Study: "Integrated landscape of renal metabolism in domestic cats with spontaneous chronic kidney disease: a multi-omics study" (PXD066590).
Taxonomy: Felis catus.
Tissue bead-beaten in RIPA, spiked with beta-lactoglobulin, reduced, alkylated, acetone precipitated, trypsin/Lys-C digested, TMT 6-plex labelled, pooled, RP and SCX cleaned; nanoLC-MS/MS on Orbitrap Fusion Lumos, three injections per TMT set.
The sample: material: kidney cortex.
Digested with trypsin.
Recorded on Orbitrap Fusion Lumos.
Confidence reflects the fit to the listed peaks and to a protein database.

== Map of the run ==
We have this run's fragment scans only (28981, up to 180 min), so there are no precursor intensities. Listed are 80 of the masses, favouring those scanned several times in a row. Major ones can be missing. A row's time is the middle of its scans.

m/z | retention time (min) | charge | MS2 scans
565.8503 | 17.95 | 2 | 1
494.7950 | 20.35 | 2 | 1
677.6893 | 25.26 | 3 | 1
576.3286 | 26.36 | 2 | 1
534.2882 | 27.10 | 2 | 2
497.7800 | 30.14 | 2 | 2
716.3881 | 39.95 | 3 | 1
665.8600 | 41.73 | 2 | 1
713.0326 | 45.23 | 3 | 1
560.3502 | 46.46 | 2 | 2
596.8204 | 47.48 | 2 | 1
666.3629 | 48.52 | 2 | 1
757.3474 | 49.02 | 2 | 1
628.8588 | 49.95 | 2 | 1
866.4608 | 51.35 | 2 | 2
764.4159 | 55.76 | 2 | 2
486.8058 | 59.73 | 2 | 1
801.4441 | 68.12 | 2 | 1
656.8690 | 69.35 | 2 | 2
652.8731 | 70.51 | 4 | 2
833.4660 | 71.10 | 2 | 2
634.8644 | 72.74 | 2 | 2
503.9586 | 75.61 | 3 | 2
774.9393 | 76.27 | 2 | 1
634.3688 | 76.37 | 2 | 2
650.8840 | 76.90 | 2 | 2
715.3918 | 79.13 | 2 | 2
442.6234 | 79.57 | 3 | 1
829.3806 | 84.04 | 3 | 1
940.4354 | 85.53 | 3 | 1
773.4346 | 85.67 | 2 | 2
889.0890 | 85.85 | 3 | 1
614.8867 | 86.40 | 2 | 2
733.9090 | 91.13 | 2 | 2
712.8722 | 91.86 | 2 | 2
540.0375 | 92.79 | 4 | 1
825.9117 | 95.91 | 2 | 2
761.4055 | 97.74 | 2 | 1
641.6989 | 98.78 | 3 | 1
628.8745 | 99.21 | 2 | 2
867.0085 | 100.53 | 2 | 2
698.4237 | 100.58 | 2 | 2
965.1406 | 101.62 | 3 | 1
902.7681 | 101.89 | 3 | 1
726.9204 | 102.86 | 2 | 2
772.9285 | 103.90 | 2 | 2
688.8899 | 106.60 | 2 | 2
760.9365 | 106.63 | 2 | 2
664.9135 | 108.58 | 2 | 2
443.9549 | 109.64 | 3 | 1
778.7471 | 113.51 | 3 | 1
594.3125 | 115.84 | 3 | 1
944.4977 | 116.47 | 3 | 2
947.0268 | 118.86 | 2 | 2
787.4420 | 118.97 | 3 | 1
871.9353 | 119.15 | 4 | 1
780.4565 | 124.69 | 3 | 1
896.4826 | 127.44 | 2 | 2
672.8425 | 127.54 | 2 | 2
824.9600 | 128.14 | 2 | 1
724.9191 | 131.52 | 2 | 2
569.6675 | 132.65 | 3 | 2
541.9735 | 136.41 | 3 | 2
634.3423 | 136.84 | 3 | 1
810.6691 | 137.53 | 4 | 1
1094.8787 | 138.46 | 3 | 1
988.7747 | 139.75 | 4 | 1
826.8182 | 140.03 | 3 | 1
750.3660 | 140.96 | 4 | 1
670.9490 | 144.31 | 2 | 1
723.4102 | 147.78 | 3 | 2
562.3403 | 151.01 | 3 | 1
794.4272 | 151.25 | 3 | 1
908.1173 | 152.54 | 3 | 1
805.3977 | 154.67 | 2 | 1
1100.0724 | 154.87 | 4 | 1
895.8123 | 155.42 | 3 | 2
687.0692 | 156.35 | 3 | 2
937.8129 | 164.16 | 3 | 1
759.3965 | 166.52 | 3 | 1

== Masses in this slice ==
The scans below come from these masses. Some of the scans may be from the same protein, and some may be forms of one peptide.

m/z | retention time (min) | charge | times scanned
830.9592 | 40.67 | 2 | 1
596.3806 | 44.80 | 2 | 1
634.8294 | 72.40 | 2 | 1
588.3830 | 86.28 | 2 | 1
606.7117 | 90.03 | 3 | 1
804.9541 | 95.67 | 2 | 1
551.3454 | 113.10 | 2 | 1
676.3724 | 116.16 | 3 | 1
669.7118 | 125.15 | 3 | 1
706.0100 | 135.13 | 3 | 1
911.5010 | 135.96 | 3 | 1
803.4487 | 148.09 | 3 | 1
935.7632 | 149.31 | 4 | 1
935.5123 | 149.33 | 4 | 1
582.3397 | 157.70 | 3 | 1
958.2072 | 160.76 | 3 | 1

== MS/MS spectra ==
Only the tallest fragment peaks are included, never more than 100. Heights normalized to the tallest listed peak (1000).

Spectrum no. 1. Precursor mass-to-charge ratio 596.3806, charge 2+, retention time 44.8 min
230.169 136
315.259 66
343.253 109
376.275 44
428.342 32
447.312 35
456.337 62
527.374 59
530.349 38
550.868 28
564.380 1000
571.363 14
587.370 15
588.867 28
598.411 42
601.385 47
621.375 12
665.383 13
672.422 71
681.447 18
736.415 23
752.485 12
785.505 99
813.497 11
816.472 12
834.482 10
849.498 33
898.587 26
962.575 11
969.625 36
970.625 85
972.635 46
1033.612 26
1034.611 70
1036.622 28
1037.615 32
Annotation: 230.169 = whole tag, 315.259 = a1+, 343.253 = b1+, 376.275 = y1+, 428.342 = a2+, 447.312 = y2+, 456.337 = b2+, 527.374 = b3+, 530.349 = y3-CH4SO+, 564.380 = p-CH4SO++, 587.370 = p-H2O++, 598.411 = b4+, 601.385 = y4-CH4SO+, 665.383 = y4+, 672.422 = y5-CH4SO+, 681.447 = b5-CH4SO+, 736.415 = y5+, 752.485 = b6-CH4SO+, 785.505 = y6-CH4SO+, 849.498 = y6+
Interpretation: (tmt)-IIAAM(ox)AK(tmt) - confident

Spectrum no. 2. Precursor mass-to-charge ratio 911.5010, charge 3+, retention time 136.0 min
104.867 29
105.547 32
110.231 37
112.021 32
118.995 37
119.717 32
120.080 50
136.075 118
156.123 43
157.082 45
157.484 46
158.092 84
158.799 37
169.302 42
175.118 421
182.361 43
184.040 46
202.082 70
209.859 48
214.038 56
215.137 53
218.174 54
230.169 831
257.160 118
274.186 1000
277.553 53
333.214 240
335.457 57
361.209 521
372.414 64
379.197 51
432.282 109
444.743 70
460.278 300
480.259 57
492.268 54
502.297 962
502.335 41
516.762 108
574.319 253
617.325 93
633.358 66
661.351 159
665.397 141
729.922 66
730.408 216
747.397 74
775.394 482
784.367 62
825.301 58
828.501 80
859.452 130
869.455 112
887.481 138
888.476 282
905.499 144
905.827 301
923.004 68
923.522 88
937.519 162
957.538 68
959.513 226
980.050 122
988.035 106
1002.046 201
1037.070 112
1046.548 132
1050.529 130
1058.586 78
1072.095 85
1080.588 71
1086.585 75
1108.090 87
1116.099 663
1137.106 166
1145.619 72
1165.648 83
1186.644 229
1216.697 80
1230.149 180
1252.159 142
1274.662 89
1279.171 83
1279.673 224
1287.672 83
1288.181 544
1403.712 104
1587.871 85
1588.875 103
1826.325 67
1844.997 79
Annotation: 158.092 = y1-NH3+, 175.118 = y1+, 202.082 = internal NS, 230.169 = whole tag, 257.160 = y2-NH3+, 274.186 = y2+, 333.214 = a1+, 361.209 = b1+, 432.282 = a2+, 460.278 = b2+, 502.297 = y4+, 574.319 = b3+, 617.325 = y5+, 633.358 = a4+, 661.351 = b4+, 665.397 = y9++, 729.922 = y10++, 730.408 = y6+, 747.397 = a5+, 775.394 = b5+, 859.452 = y7+, 887.481 = y13++, 888.476 = b6+, 905.499 = p-H2O+++, 905.827 = p-NH3+++, 923.004 = y14++, 937.519 = b13++, 959.513 = b7+, 1002.046 = b14++, 1046.548 = b8+, 1058.586 = b15++, 1116.099 = b16++, 1137.106 = y18++, 1145.619 = b9+, 1186.644 = y19++, 1216.697 = y8+, 1230.149 = b18++, 1274.662 = b10+, 1279.673 = b19++, 1403.712 = b11+, 1587.871 = y11+, 1588.875 = y11+ M+1, 1844.997 = y14+
Interpretation: (tmt)-MVNSNLASVEELK(tmt)EIDVEVR - confident

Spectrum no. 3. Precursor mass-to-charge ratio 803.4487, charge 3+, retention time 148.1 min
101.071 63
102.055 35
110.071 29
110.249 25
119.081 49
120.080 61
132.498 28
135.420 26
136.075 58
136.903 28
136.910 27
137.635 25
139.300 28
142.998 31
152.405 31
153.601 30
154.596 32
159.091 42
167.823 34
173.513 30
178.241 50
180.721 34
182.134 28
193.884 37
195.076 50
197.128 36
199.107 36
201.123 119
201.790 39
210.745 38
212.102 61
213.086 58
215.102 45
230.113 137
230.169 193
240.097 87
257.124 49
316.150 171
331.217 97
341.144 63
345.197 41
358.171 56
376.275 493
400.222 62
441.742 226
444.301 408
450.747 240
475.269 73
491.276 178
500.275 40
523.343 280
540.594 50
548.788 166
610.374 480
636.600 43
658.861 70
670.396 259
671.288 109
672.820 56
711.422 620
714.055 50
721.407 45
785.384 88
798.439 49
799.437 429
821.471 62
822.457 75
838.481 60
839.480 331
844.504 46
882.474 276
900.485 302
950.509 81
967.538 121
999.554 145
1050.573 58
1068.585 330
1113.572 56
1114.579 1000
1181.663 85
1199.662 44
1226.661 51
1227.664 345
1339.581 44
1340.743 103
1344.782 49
Annotation: 101.071 = imm Q, 102.055 = imm E, 120.080 = imm F, 201.123 = internal TV, 212.102 = internal TQ-H2O, 215.102 = internal VD, 230.113 = internal TQ, 230.169 = whole tag, 257.124 = internal QQ, 316.150 = internal TVD, 331.217 = b1+, 358.171 = internal TQQ, 376.275 = y1+, 444.301 = b2+, 475.269 = y6-H2O++, 523.343 = y2+, 610.374 = y3+, 670.396 = b4+, 671.288 = internal PEETVD, 711.422 = y4+, 799.437 = b5+, 821.471 = y5-H2O+, 822.457 = y5-NH3+, 839.480 = y5+, 882.474 = b6-H2O+, 900.485 = b6+, 950.509 = y6-NH3+, 967.538 = y6+, 999.554 = b7+, 1050.573 = y7-H2O+, 1068.585 = y7+, 1114.579 = b8+, 1181.663 = y8+, 1199.662 = a9+, 1227.664 = b9+, 1340.743 = b10+
Interpretation: (tmt)-TLPEETVDLITQQTSFK(tmt) - confident

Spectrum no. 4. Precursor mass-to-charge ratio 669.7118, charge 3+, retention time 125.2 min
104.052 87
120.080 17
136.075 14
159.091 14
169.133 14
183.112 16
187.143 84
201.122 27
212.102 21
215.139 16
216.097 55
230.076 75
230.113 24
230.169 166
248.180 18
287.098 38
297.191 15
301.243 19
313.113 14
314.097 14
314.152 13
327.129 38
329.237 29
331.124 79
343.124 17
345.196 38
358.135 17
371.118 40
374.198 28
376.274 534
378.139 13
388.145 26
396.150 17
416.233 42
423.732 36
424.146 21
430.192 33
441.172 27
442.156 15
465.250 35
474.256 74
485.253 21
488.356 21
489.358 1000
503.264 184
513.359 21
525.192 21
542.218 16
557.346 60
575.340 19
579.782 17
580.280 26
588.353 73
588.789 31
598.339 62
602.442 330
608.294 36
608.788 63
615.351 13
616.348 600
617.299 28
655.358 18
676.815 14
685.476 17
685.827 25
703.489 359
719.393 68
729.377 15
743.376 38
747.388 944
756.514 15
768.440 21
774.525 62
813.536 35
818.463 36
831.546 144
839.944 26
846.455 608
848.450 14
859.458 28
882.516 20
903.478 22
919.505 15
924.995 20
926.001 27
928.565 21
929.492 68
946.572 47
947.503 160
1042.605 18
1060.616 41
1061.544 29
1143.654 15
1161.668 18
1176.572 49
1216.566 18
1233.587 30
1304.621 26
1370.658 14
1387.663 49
Annotation: 104.052 = imm M, 183.112 = internal SL-H2O, 187.143 = internal TI-CO, 201.122 = internal SL, 212.102 = internal GAT-H2O, 215.139 = internal TI, 216.097 = internal TN, 230.076 = internal ND, 230.113 = internal GAT, 230.169 = whole tag, 287.098 = internal NDG, 313.113 = internal TND-H2O, 331.124 = internal TND, 345.196 = b1+, 358.135 = internal NDGA, 376.274 = y1+, 388.145 = internal TNDG, 416.233 = b2+, 430.192 = internal VTND, 485.253 = b3-H2O+, 489.358 = y2+, 503.264 = b3+, 588.353 = a4+, 598.339 = b4-H2O+, 602.442 = y3+, 616.348 = b4+, 685.476 = y4-H2O+, 703.489 = y4+, 719.393 = a5+, 729.377 = b5-H2O+, 747.388 = b5+, 756.514 = y5-H2O+, 774.525 = y5+, 813.536 = y6-H2O+, 818.463 = a6+, 831.546 = y6+, 846.455 = b6+, 919.505 = a7+, 928.565 = y7-H2O+, 929.492 = b7-H2O+, 946.572 = y7+, 947.503 = b7+, 1042.605 = y8-H2O+, 1060.616 = y8+, 1061.544 = b8+, 1143.654 = y9-H2O+, 1161.668 = y9+, 1176.572 = b9+, 1216.566 = b10-NH3+, 1233.587 = b10+, 1304.621 = b11+, 1387.663 = b12-H2O+
Interpretation: (tmt)-DASLMVTNDGATILK(tmt) - confident

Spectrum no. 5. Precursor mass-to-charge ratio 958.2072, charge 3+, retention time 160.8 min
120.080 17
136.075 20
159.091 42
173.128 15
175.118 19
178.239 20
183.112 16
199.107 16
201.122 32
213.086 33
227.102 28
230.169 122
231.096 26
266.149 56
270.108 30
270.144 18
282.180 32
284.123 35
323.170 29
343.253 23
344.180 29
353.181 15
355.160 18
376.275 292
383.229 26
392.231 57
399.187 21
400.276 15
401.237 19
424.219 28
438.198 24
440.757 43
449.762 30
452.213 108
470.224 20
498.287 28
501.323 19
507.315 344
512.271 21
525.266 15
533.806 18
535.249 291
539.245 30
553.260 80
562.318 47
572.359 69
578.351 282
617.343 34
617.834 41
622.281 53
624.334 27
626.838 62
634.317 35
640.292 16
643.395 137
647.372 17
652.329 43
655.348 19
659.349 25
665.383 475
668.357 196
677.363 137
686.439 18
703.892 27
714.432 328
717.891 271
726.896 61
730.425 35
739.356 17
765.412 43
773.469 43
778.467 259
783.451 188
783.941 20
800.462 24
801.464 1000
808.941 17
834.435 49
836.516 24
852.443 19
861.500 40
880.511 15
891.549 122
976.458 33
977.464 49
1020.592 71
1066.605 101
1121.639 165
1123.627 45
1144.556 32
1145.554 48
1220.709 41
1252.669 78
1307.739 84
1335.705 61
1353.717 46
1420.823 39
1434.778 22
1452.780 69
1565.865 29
Annotation: 173.128 = internal TV-CO, 183.112 = internal TV-H2O, 201.122 = internal TV, 213.086 = internal ET-H2O, 230.169 = whole tag, 231.096 = internal ET, 266.149 = internal PPA, 323.170 = internal PPAG, 343.253 = b1+, 344.180 = internal TEL, 353.181 = internal ASPP, 355.160 = internal PAGE, 376.275 = y1+, 400.276 = b2+, 401.237 = internal TVIS, 452.213 = internal PPAGE, 501.323 = b3+, 507.315 = y2+, 553.260 = internal PPAGET, 572.359 = b4+, 578.351 = y3+, 643.395 = b5+, 647.372 = y4-H2O+, 665.383 = y4+, 686.439 = a6+, 714.432 = b6+, 773.469 = a7+, 778.467 = y5+, 783.451 = b7-H2O+, 801.464 = b7+, 880.511 = b8-H2O+, 891.549 = y6+, 1020.592 = y7+, 1066.605 = b10+, 1121.639 = y8+, 1123.627 = b11+, 1220.709 = y9+, 1252.669 = b12+, 1307.739 = y10+, 1335.705 = b13-H2O+, 1353.717 = b13+, 1420.823 = y11+, 1434.778 = b14-H2O+, 1452.780 = b14+, 1565.865 = b15+
Interpretation: (tmt)-LGTAAASPPAGETVISVTELISAMK(tmt) - confident

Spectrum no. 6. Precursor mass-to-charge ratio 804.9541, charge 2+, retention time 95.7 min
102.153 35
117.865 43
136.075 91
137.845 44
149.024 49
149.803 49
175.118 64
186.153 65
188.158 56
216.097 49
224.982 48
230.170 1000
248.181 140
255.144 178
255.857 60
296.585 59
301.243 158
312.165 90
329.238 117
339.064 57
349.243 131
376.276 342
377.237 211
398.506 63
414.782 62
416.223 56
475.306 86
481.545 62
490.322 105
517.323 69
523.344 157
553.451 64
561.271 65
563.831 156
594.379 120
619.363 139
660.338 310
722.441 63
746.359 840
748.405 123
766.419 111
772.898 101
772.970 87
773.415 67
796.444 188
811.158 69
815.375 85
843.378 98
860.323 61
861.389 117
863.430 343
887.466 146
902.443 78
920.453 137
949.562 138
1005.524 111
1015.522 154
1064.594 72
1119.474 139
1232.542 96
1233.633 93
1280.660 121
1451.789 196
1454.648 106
Annotation: 230.170 = whole tag, 301.243 = a1+, 329.238 = b1+, 376.276 = y1+, 517.323 = a3+, 523.344 = y2+, 594.379 = y3+, 660.338 = b4+, 722.441 = y4+, 773.415 = b5+, 796.444 = p-NH3++, 887.466 = b6+, 949.562 = y6+, 1015.522 = b7+, 1064.594 = y7+, 1233.633 = b9+, 1280.660 = y9+
Interpretation: (tmt)-VSEDLNQAFK(tmt) - confident

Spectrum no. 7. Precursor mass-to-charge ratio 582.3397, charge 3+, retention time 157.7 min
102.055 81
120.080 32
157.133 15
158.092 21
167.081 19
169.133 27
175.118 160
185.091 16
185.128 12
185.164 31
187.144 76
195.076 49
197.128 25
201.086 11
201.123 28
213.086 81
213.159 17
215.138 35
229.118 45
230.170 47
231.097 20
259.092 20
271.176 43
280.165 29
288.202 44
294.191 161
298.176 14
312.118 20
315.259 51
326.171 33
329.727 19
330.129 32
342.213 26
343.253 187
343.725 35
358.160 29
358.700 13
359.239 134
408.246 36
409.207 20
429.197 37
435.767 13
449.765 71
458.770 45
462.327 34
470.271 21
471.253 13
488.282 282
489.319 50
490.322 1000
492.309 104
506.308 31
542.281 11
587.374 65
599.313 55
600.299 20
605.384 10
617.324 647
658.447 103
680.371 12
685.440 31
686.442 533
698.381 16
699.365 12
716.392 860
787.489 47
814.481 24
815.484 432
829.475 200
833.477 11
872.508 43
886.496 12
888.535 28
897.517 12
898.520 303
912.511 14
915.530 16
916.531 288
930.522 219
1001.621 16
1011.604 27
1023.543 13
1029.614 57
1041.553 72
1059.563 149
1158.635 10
Annotation: 102.055 = imm E, 120.080 = imm F, 157.133 = internal AI-CO, 158.092 = y1-NH3+, 169.133 = internal PV-CO, 175.118 = y1+, 185.128 = internal AI, 185.164 = internal LV-CO, 187.144 = internal TL-CO, 197.128 = internal PV, 201.086 = internal EA, 201.123 = internal VE-CO, 213.086 = internal ET-H2O, 213.159 = internal LV, 215.138 = internal TL, 229.118 = internal VE, 230.170 = whole tag, 231.097 = internal ET, 259.092 = internal EE, 271.176 = y2-NH3+, 288.202 = y2+, 312.118 = internal EEA-H2O, 315.259 = a1+, 326.171 = internal PVE, 330.129 = internal EEA, 342.213 = y3-NH3+, 343.253 = b1+, 358.160 = internal VEE, 358.700 = y6++, 359.239 = y3+, 429.197 = internal VEEA, 462.327 = a2+, 470.271 = y4-H2O+, 471.253 = y4-NH3+, 488.282 = y4+, 490.322 = b2+, 587.374 = b3+, 599.313 = y5-H2O+, 600.299 = y5-NH3+, 617.324 = y5+, 658.447 = a4+, 686.442 = b4+, 698.381 = y6-H2O+, 699.365 = y6-NH3+, 716.392 = y6+, 787.489 = a5+, 815.484 = b5+, 829.475 = y7+, 888.535 = a6+, 898.520 = b6-H2O+, 912.511 = y8-H2O+, 916.531 = b6+, 930.522 = y8+, 1001.621 = a7+, 1011.604 = b7-H2O+, 1029.614 = b7+, 1041.553 = y9-H2O+, 1059.563 = y9+, 1158.635 = y10+
Interpretation: (tmt)-IFPVETLVEEAIR - confident

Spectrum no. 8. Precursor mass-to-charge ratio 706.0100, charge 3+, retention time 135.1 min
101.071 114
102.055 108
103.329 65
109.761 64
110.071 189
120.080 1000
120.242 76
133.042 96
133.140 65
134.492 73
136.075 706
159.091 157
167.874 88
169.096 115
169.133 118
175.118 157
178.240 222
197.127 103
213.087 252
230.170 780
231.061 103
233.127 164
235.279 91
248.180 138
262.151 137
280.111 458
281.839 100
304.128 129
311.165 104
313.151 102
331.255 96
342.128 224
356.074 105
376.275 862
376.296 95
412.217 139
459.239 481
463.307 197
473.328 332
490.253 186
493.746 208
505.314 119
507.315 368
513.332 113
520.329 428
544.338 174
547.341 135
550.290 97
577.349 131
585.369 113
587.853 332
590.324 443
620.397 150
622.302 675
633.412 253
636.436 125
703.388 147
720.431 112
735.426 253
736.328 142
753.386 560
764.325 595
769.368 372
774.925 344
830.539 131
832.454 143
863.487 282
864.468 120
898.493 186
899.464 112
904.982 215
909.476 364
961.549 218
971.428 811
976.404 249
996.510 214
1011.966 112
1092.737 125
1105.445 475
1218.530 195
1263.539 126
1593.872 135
Annotation: 102.055 = imm E, 133.042 = imm C(cam), 136.075 = imm Y, 230.170 = whole tag, 342.128 = internal PDE, 376.275 = y1+, 490.253 = b2+, 507.315 = y2+, 620.397 = y3+, 735.426 = y4+, 736.328 = a4+, 764.325 = b4+, 898.493 = y5+, 976.404 = b6+, 1105.445 = b7+, 1218.530 = b8+
Interpretation: (tmt)-MENC(cam)PDELYDIMK(tmt) - confident

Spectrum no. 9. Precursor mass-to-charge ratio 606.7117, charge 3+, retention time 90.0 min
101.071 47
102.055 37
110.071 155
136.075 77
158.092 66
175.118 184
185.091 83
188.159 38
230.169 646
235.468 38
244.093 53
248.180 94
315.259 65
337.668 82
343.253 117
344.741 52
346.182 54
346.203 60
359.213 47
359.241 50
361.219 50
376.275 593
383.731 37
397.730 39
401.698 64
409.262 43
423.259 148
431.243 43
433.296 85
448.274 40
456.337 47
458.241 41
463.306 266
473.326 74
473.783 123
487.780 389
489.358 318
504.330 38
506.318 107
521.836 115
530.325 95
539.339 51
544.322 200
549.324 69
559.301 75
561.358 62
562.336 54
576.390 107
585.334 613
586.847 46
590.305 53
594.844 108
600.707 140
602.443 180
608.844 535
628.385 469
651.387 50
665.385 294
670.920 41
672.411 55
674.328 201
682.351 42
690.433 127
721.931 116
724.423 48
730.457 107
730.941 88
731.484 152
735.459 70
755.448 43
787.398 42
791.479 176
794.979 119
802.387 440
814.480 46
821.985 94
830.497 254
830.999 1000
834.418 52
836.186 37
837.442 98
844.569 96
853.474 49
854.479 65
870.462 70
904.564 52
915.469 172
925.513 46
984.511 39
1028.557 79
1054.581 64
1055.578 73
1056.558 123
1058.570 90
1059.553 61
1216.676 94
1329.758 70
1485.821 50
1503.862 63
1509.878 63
Annotation: 102.055 = imm E, 230.169 = whole tag, 359.213 = b1+, 376.275 = y1+, 423.259 = b3++, 487.780 = b4++, 489.358 = y2+, 544.322 = b5++, 600.707 = p-H2O+++, 602.443 = y3+, 608.844 = b6++, 665.385 = b7++, 721.931 = b8++, 730.457 = y8++, 731.484 = y4+, 844.569 = y5+, 1216.676 = b6+, 1329.758 = b7+
Interpretation: (tmt)-EK(tmt)EELELLK(tmt) - confident
Likely interfering peptide: (tmt)-ILGDPEALR (2+, m/z 606.86): 175.118 = y1+, 359.241 = y3+, 456.337 = b2+, 585.334 = y5+, 628.385 = b4+, 854.479 = b6+, 870.462 = y8+, 925.513 = b7+

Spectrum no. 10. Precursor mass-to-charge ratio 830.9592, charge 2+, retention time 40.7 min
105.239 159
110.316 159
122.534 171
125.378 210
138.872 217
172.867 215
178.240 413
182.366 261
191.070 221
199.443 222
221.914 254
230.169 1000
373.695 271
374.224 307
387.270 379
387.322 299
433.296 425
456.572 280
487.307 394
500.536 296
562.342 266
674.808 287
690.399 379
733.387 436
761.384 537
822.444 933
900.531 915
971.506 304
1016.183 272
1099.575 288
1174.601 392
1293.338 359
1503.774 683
Annotation: 230.169 = whole tag, 374.224 = b2+, 433.296 = y2+, 487.307 = b3+, 562.342 = y3+, 690.399 = y4+, 733.387 = a5+, 761.384 = b5+, 822.444 = p-NH3++, 900.531 = y6+, 971.506 = b7+, 1099.575 = b8+, 1174.601 = y8+
Interpretation: (tmt)-SGINC(cam)PIQQ(deam)GK(tmt) - confident

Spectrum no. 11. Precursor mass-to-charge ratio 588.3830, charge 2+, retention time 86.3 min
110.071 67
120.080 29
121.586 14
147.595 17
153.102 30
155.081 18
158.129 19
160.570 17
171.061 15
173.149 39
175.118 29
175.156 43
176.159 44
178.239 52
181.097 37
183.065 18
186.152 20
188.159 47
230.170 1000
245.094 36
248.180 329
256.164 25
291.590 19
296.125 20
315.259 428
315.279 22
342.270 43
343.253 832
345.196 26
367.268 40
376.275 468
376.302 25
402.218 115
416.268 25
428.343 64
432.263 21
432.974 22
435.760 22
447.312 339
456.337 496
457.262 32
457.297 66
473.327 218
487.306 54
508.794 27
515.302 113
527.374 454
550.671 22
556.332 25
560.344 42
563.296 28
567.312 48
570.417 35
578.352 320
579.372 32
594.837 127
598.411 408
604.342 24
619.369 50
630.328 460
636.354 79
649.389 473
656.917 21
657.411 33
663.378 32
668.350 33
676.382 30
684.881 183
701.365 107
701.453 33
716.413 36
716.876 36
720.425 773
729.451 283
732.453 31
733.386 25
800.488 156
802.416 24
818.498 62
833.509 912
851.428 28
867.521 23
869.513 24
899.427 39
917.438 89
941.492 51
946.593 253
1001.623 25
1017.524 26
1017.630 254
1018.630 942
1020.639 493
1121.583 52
Relative to scan 1, this peptide measures about 16.00 Da lighter. Shared peaks include that scan's b1+, b2+, b3+, b4+, y1+ and y2+. Moved by the same mass: that scan's y4+ to 649.389, y5+ to 720.425, y6+ to 833.509.
Annotation: 230.170 = whole tag, 256.164 = internal IAA, 315.259 = a1+, 343.253 = b1+, 376.275 = y1+, 428.343 = a2+, 447.312 = y2+, 456.337 = b2+, 527.374 = b3+, 560.344 = y3-H2O+, 570.417 = a4+, 578.352 = y3+, 579.372 = p-H2O++, 598.411 = b4+, 649.389 = y4+, 701.453 = a5+, 720.425 = y5+, 729.451 = b5+, 800.488 = b6+, 833.509 = y6+
Interpretation: (tmt)-IIAAMAK(tmt) - confident

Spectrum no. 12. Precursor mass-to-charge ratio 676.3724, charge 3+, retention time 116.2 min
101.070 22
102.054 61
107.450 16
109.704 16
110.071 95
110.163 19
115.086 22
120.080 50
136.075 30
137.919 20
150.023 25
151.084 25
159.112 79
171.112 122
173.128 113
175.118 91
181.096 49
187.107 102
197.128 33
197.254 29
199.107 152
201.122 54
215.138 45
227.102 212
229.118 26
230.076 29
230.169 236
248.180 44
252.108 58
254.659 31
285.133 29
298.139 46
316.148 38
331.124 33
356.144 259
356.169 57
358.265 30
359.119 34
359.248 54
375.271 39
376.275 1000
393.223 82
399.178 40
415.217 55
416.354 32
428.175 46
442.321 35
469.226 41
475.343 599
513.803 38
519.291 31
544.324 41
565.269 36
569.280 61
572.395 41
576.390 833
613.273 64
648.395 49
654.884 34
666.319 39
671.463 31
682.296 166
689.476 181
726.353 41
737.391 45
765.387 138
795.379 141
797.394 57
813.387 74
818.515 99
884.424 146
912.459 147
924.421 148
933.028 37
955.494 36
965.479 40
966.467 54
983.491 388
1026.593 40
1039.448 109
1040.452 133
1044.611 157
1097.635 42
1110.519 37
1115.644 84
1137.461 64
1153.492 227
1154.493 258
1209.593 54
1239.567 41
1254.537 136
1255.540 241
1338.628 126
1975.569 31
Annotation: 102.054 = imm E, 110.071 = imm H, 120.080 = imm F, 159.112 = a2+, 173.128 = internal SL-CO, 187.107 = b2+, 197.128 = internal LT-H2O, 199.107 = internal PE-CO, 201.122 = internal SL, 215.138 = internal LT, 227.102 = internal PE, 229.118 = internal LD, 230.169 = whole tag, 252.108 = internal NH, 285.133 = internal HF, 298.139 = internal APE, 316.148 = internal SLD, 356.144 = internal PEE, 356.169 = internal HFA, 358.265 = y1-H2O+, 359.248 = y1-NH3+, 376.275 = y1+, 399.178 = internal NHF, 415.217 = b4+, 469.226 = internal PEEL, 475.343 = y2+, 513.803 = y7-H2O++, 576.390 = y3+, 671.463 = y4-H2O+, 689.476 = y4+, 726.353 = b13++, 737.391 = a7+, 765.387 = b7+, 818.515 = y5+, 912.459 = b8+, 955.494 = a9+, 965.479 = b9-H2O+, 966.467 = b9-NH3+, 983.491 = b9+, 1026.593 = y7-H2O+, 1044.611 = y7+, 1097.635 = y8-H2O+, 1115.644 = y8+, 1209.593 = b11+, 1338.628 = b12+
Interpretation: VSLDVNHFAPEELTVK(tmt) - confident

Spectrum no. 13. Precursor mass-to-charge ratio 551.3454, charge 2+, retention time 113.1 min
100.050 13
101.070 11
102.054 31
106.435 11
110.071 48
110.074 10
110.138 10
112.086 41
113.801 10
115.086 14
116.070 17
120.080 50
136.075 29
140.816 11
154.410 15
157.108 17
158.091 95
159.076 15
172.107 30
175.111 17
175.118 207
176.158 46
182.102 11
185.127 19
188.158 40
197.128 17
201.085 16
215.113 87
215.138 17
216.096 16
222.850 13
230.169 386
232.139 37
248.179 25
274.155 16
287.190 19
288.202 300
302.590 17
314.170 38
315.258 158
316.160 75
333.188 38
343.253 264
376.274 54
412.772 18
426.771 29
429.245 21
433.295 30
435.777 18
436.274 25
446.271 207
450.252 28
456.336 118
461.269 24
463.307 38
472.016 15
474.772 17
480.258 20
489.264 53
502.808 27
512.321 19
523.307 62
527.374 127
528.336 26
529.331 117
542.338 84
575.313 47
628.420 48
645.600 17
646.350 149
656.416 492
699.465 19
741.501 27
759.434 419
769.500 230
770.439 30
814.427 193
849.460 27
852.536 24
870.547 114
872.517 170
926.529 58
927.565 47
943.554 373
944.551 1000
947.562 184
Annotation: 102.054 = imm E, 112.086 = imm R-NH3, 157.108 = y1-H2O+, 158.091 = y1-NH3+, 159.076 = internal TG, 175.118 = y1+, 185.127 = internal LA, 197.128 = internal LT-H2O, 201.085 = internal AE, 215.113 = y2-NH3+, 215.138 = internal LT, 230.169 = whole tag, 232.139 = y2+, 314.170 = internal LAE, 315.258 = a1+, 316.160 = y3-NH3+, 333.188 = y3+, 343.253 = b1+, 429.245 = y4-NH3+, 446.271 = y4+, 456.336 = b2+, 527.374 = b3+, 542.338 = p-H2O++, 575.313 = y5+, 628.420 = a4+, 646.350 = y6+, 656.416 = b4+, 741.501 = a5+, 759.434 = y7+, 769.500 = b5+, 852.536 = b6-H2O+, 870.547 = b6+, 927.565 = b7+
Interpretation: (tmt)-ILAELTGR - confident

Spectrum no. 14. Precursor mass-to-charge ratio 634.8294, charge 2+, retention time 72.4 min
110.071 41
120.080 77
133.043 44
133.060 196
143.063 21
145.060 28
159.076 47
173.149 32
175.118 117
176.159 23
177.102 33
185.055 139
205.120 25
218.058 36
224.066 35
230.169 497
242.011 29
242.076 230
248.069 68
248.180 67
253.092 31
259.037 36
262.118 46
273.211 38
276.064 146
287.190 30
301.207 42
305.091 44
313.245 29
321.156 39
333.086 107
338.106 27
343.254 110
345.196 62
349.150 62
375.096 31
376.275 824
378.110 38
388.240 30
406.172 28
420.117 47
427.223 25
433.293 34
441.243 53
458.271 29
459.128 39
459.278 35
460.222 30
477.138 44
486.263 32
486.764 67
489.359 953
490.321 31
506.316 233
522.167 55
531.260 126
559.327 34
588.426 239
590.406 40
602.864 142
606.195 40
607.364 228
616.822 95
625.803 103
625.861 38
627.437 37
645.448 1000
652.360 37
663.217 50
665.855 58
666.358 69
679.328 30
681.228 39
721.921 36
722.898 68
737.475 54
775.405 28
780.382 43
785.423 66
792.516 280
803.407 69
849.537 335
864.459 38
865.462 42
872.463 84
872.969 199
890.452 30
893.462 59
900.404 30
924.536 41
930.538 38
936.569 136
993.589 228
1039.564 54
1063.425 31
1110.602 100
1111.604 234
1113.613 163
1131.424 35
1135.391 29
Annotation: 120.080 = imm F, 133.043 = imm C(cam), 145.060 = internal GS, 218.058 = internal C(cam)G, 230.169 = whole tag, 248.069 = a2+, 262.118 = internal GFG, 276.064 = b2+, 305.091 = a3+, 333.086 = b3+, 349.150 = internal GSGF, 376.275 = y1+, 420.117 = b4+, 459.128 = b5-H2O+, 477.138 = b5+, 489.359 = y2+, 588.426 = y3+, 606.195 = b6-H2O+, 627.437 = y4-H2O+, 645.448 = y4+, 663.217 = b7-H2O+, 681.228 = b7+, 792.516 = y5+, 849.537 = y6+, 936.569 = y7+, 993.589 = y8+
Interpretation: DC(cam)GSGFGVIK(tmt) - confident

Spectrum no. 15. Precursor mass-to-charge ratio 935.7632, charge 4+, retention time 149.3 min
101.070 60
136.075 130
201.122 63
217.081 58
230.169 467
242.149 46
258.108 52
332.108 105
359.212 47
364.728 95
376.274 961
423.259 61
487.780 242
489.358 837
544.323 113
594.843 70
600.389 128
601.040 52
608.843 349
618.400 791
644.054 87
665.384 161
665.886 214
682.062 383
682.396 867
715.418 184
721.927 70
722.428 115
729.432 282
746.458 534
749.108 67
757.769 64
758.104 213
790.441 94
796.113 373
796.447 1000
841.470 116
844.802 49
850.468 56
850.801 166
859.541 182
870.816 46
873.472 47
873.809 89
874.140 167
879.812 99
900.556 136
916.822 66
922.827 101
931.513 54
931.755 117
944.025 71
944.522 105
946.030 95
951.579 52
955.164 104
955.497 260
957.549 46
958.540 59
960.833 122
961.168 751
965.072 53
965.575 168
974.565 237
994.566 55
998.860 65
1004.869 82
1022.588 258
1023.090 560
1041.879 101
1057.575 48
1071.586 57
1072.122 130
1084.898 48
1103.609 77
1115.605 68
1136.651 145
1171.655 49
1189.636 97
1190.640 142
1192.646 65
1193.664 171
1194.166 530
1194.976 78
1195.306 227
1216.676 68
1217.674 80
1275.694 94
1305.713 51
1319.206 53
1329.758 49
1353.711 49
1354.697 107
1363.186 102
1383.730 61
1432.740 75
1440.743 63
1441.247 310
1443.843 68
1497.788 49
Annotation: 101.070 = imm Q, 136.075 = imm Y, 217.081 = internal SE, 230.169 = whole tag, 242.149 = internal LQ, 258.108 = internal QE, 332.108 = internal SED, 359.212 = b1+, 364.728 = y4-H2O++, 376.274 = y1+, 423.259 = b3++, 487.780 = b4++, 489.358 = y2+, 544.323 = b5++, 600.389 = y3-H2O+, 608.843 = b6++, 618.400 = y3+, 665.384 = b7++, 665.886 = b7++ M+1, 682.062 = b11+++, 682.396 = b11+++ M+1, 715.418 = internal LK(tmt)ED, 721.927 = b8++, 722.428 = b8++ M+1, 729.432 = y4-NH3+, 746.458 = y4+, 757.769 = b13+++, 758.104 = b13+++ M+1, 796.113 = b14+++, 796.447 = b14+++ M+1, 850.468 = b15+++, 850.801 = b15+++ M+1, 859.541 = y5+, 900.556 = b9++, 957.549 = y6-NH3+, 960.833 = b18+++, 961.168 = b18+++ M+1, 965.072 = b10++, 965.575 = b10++ M+1, 1022.588 = b11++, 1023.090 = b11++ M+1, 1072.122 = b12++, 1103.609 = y7+, 1190.640 = y8+, 1193.664 = b14++, 1194.166 = b14++ M+1, 1216.676 = b6+, 1217.674 = b6+ M+1, 1329.758 = b7+, 1353.711 = y9+, 1440.743 = b18++, 1441.247 = b18++ M+1
Interpretation: (tmt)-EK(tmt)EELELLK(tmt)EDVQDYSEDLQEIK(tmt) isolated at M+1 - possible / (tmt)-EK(tmt)EELELLK(tmt)EDVQ(deam)DYSEDLQEIK(tmt) - possible

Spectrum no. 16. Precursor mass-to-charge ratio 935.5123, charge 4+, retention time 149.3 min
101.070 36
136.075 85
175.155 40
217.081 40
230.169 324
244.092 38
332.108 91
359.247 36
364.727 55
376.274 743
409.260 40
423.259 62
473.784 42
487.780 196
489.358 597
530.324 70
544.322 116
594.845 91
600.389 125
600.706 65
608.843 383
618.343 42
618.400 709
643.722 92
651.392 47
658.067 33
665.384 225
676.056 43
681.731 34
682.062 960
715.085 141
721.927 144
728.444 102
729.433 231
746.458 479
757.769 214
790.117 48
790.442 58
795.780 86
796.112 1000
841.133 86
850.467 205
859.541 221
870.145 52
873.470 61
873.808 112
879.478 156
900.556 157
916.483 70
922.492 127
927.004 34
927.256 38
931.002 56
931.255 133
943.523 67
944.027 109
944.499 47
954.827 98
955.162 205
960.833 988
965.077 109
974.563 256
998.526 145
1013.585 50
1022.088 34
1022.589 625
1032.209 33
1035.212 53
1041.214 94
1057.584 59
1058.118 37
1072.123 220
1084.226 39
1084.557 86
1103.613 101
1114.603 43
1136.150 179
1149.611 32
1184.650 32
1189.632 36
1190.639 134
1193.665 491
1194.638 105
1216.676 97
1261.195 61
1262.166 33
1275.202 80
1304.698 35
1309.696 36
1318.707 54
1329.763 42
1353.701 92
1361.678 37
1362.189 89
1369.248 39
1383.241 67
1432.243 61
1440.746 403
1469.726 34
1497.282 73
Compared with scan 9, the neutral mass is about 1920.91 Da heavier. The peaks in common include scan 9's b5++, b6+, b6++, b7+, b7++, b8++, y1+ and y2+.
Annotation: 101.070 = imm Q, 136.075 = imm Y, 217.081 = internal SE, 230.169 = whole tag, 244.092 = internal QD, 332.108 = internal SED, 359.247 = y1-NH3+, 364.727 = y4-H2O++, 376.274 = y1+, 423.259 = b3++, 487.780 = b4++, 489.358 = y2+, 544.322 = b5++, 600.389 = y3-H2O+, 600.706 = b9+++, 608.843 = b6++, 618.400 = y3+, 643.722 = b10+++, 665.384 = b7++, 682.062 = b11+++, 715.085 = b12+++, 721.927 = b8++, 728.444 = y4-H2O+, 729.433 = y4-NH3+, 746.458 = y4+, 757.769 = b13+++, 796.112 = b14+++, 850.467 = b15+++, 859.541 = y5+, 879.478 = b16+++, 900.556 = b9++, 922.492 = b17+++, 931.002 = p-H2O++++, 931.255 = p-NH3++++, 960.833 = b18+++, 965.077 = b10++, 998.526 = b19+++, 1013.585 = b11-H2O++, 1022.589 = b11++, 1041.214 = b20+++, 1072.123 = b12++, 1084.226 = b21+++, 1084.557 = b21+++ M+1, 1103.613 = y7+, 1136.150 = b13++, 1184.650 = b14-H2O++, 1190.639 = y8+, 1193.665 = b14++, 1216.676 = b6+, 1275.202 = b15++, 1309.696 = b16-H2O++, 1318.707 = b16++, 1329.763 = b7+, 1353.701 = y9+, 1383.241 = b17++, 1432.243 = b18-NH3++, 1440.746 = b18++, 1497.282 = b19++
Interpretation: (tmt)-EK(tmt)EELELLK(tmt)EDVQDYSEDLQEIK(tmt) - confident

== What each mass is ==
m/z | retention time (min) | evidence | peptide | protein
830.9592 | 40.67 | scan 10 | (tmt)-SGINC(cam)PIQQ(deam)GK(tmt) | NPC2
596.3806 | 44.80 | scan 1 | (tmt)-IIAAM(ox)AK(tmt) | Enoyl-CoA hydratase, mitochondrial (A0ABI7X9J1)
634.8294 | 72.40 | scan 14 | DC(cam)GSGFGVIK(tmt) | NPC2
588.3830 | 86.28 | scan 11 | (tmt)-IIAAMAK(tmt) | Enoyl-CoA hydratase, mitochondrial (A0ABI7X9J1)
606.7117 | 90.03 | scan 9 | (tmt)-EK(tmt)EELELLK(tmt) | LETM1
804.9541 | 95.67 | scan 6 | (tmt)-VSEDLNQAFK(tmt) | CUL5
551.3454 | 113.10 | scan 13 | (tmt)-ILAELTGR | PDHA1
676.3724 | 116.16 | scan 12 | VSLDVNHFAPEELTVK(tmt) | HSPB1
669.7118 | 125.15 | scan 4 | (tmt)-DASLMVTNDGATILK(tmt) | CCT2
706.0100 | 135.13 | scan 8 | (tmt)-MENC(cam)PDELYDIMK(tmt) | LYN
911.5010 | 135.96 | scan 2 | (tmt)-MVNSNLASVEELK(tmt)EIDVEVR | PDHA1
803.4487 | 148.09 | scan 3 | (tmt)-TLPEETVDLITQQTSFK(tmt) | Sulfotransferase (A0ABI7ZWZ8)
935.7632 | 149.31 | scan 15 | (tmt)-EK(tmt)EELELLK(tmt)EDVQDYSEDLQEIK(tmt) isolated at M+1 (uncertain) | LETM1
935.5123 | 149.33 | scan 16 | (tmt)-EK(tmt)EELELLK(tmt)EDVQDYSEDLQEIK(tmt) | LETM1
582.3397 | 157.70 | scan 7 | (tmt)-IFPVETLVEEAIR | Enoyl-CoA hydratase, mitochondrial (A0ABI7X9J1)
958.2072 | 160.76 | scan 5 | (tmt)-LGTAAASPPAGETVISVTELISAMK(tmt) | LETM1

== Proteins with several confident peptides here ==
- Scans 1, 7 and 11: 2 peptides of Enoyl-CoA hydratase, mitochondrial (A0ABI7X9J1). These scans cover residues 436-448 and 459-465 of its 514 residues.
- Scans 2 and 13: 2 peptides of Pyruvate dehydrogenase E1 component subunit alpha (PDHA1, A0ABI7VXP2). These scans cover residues 135-142 and 325-344 of its 391 residues.
- Scans 5, 9, 15 and 16: 3 peptides of Mitochondrial proton/calcium exchanger protein (LETM1, A0ABI7YKP7). These scans cover residues 565-587 and 634-658 of its 739 residues.
- Scans 10 and 14: 2 peptides of NPC intracellular cholesterol transporter 2 (NPC2, M3X1L5). These scans cover residues 26-35 and 95-105 of its 149 residues.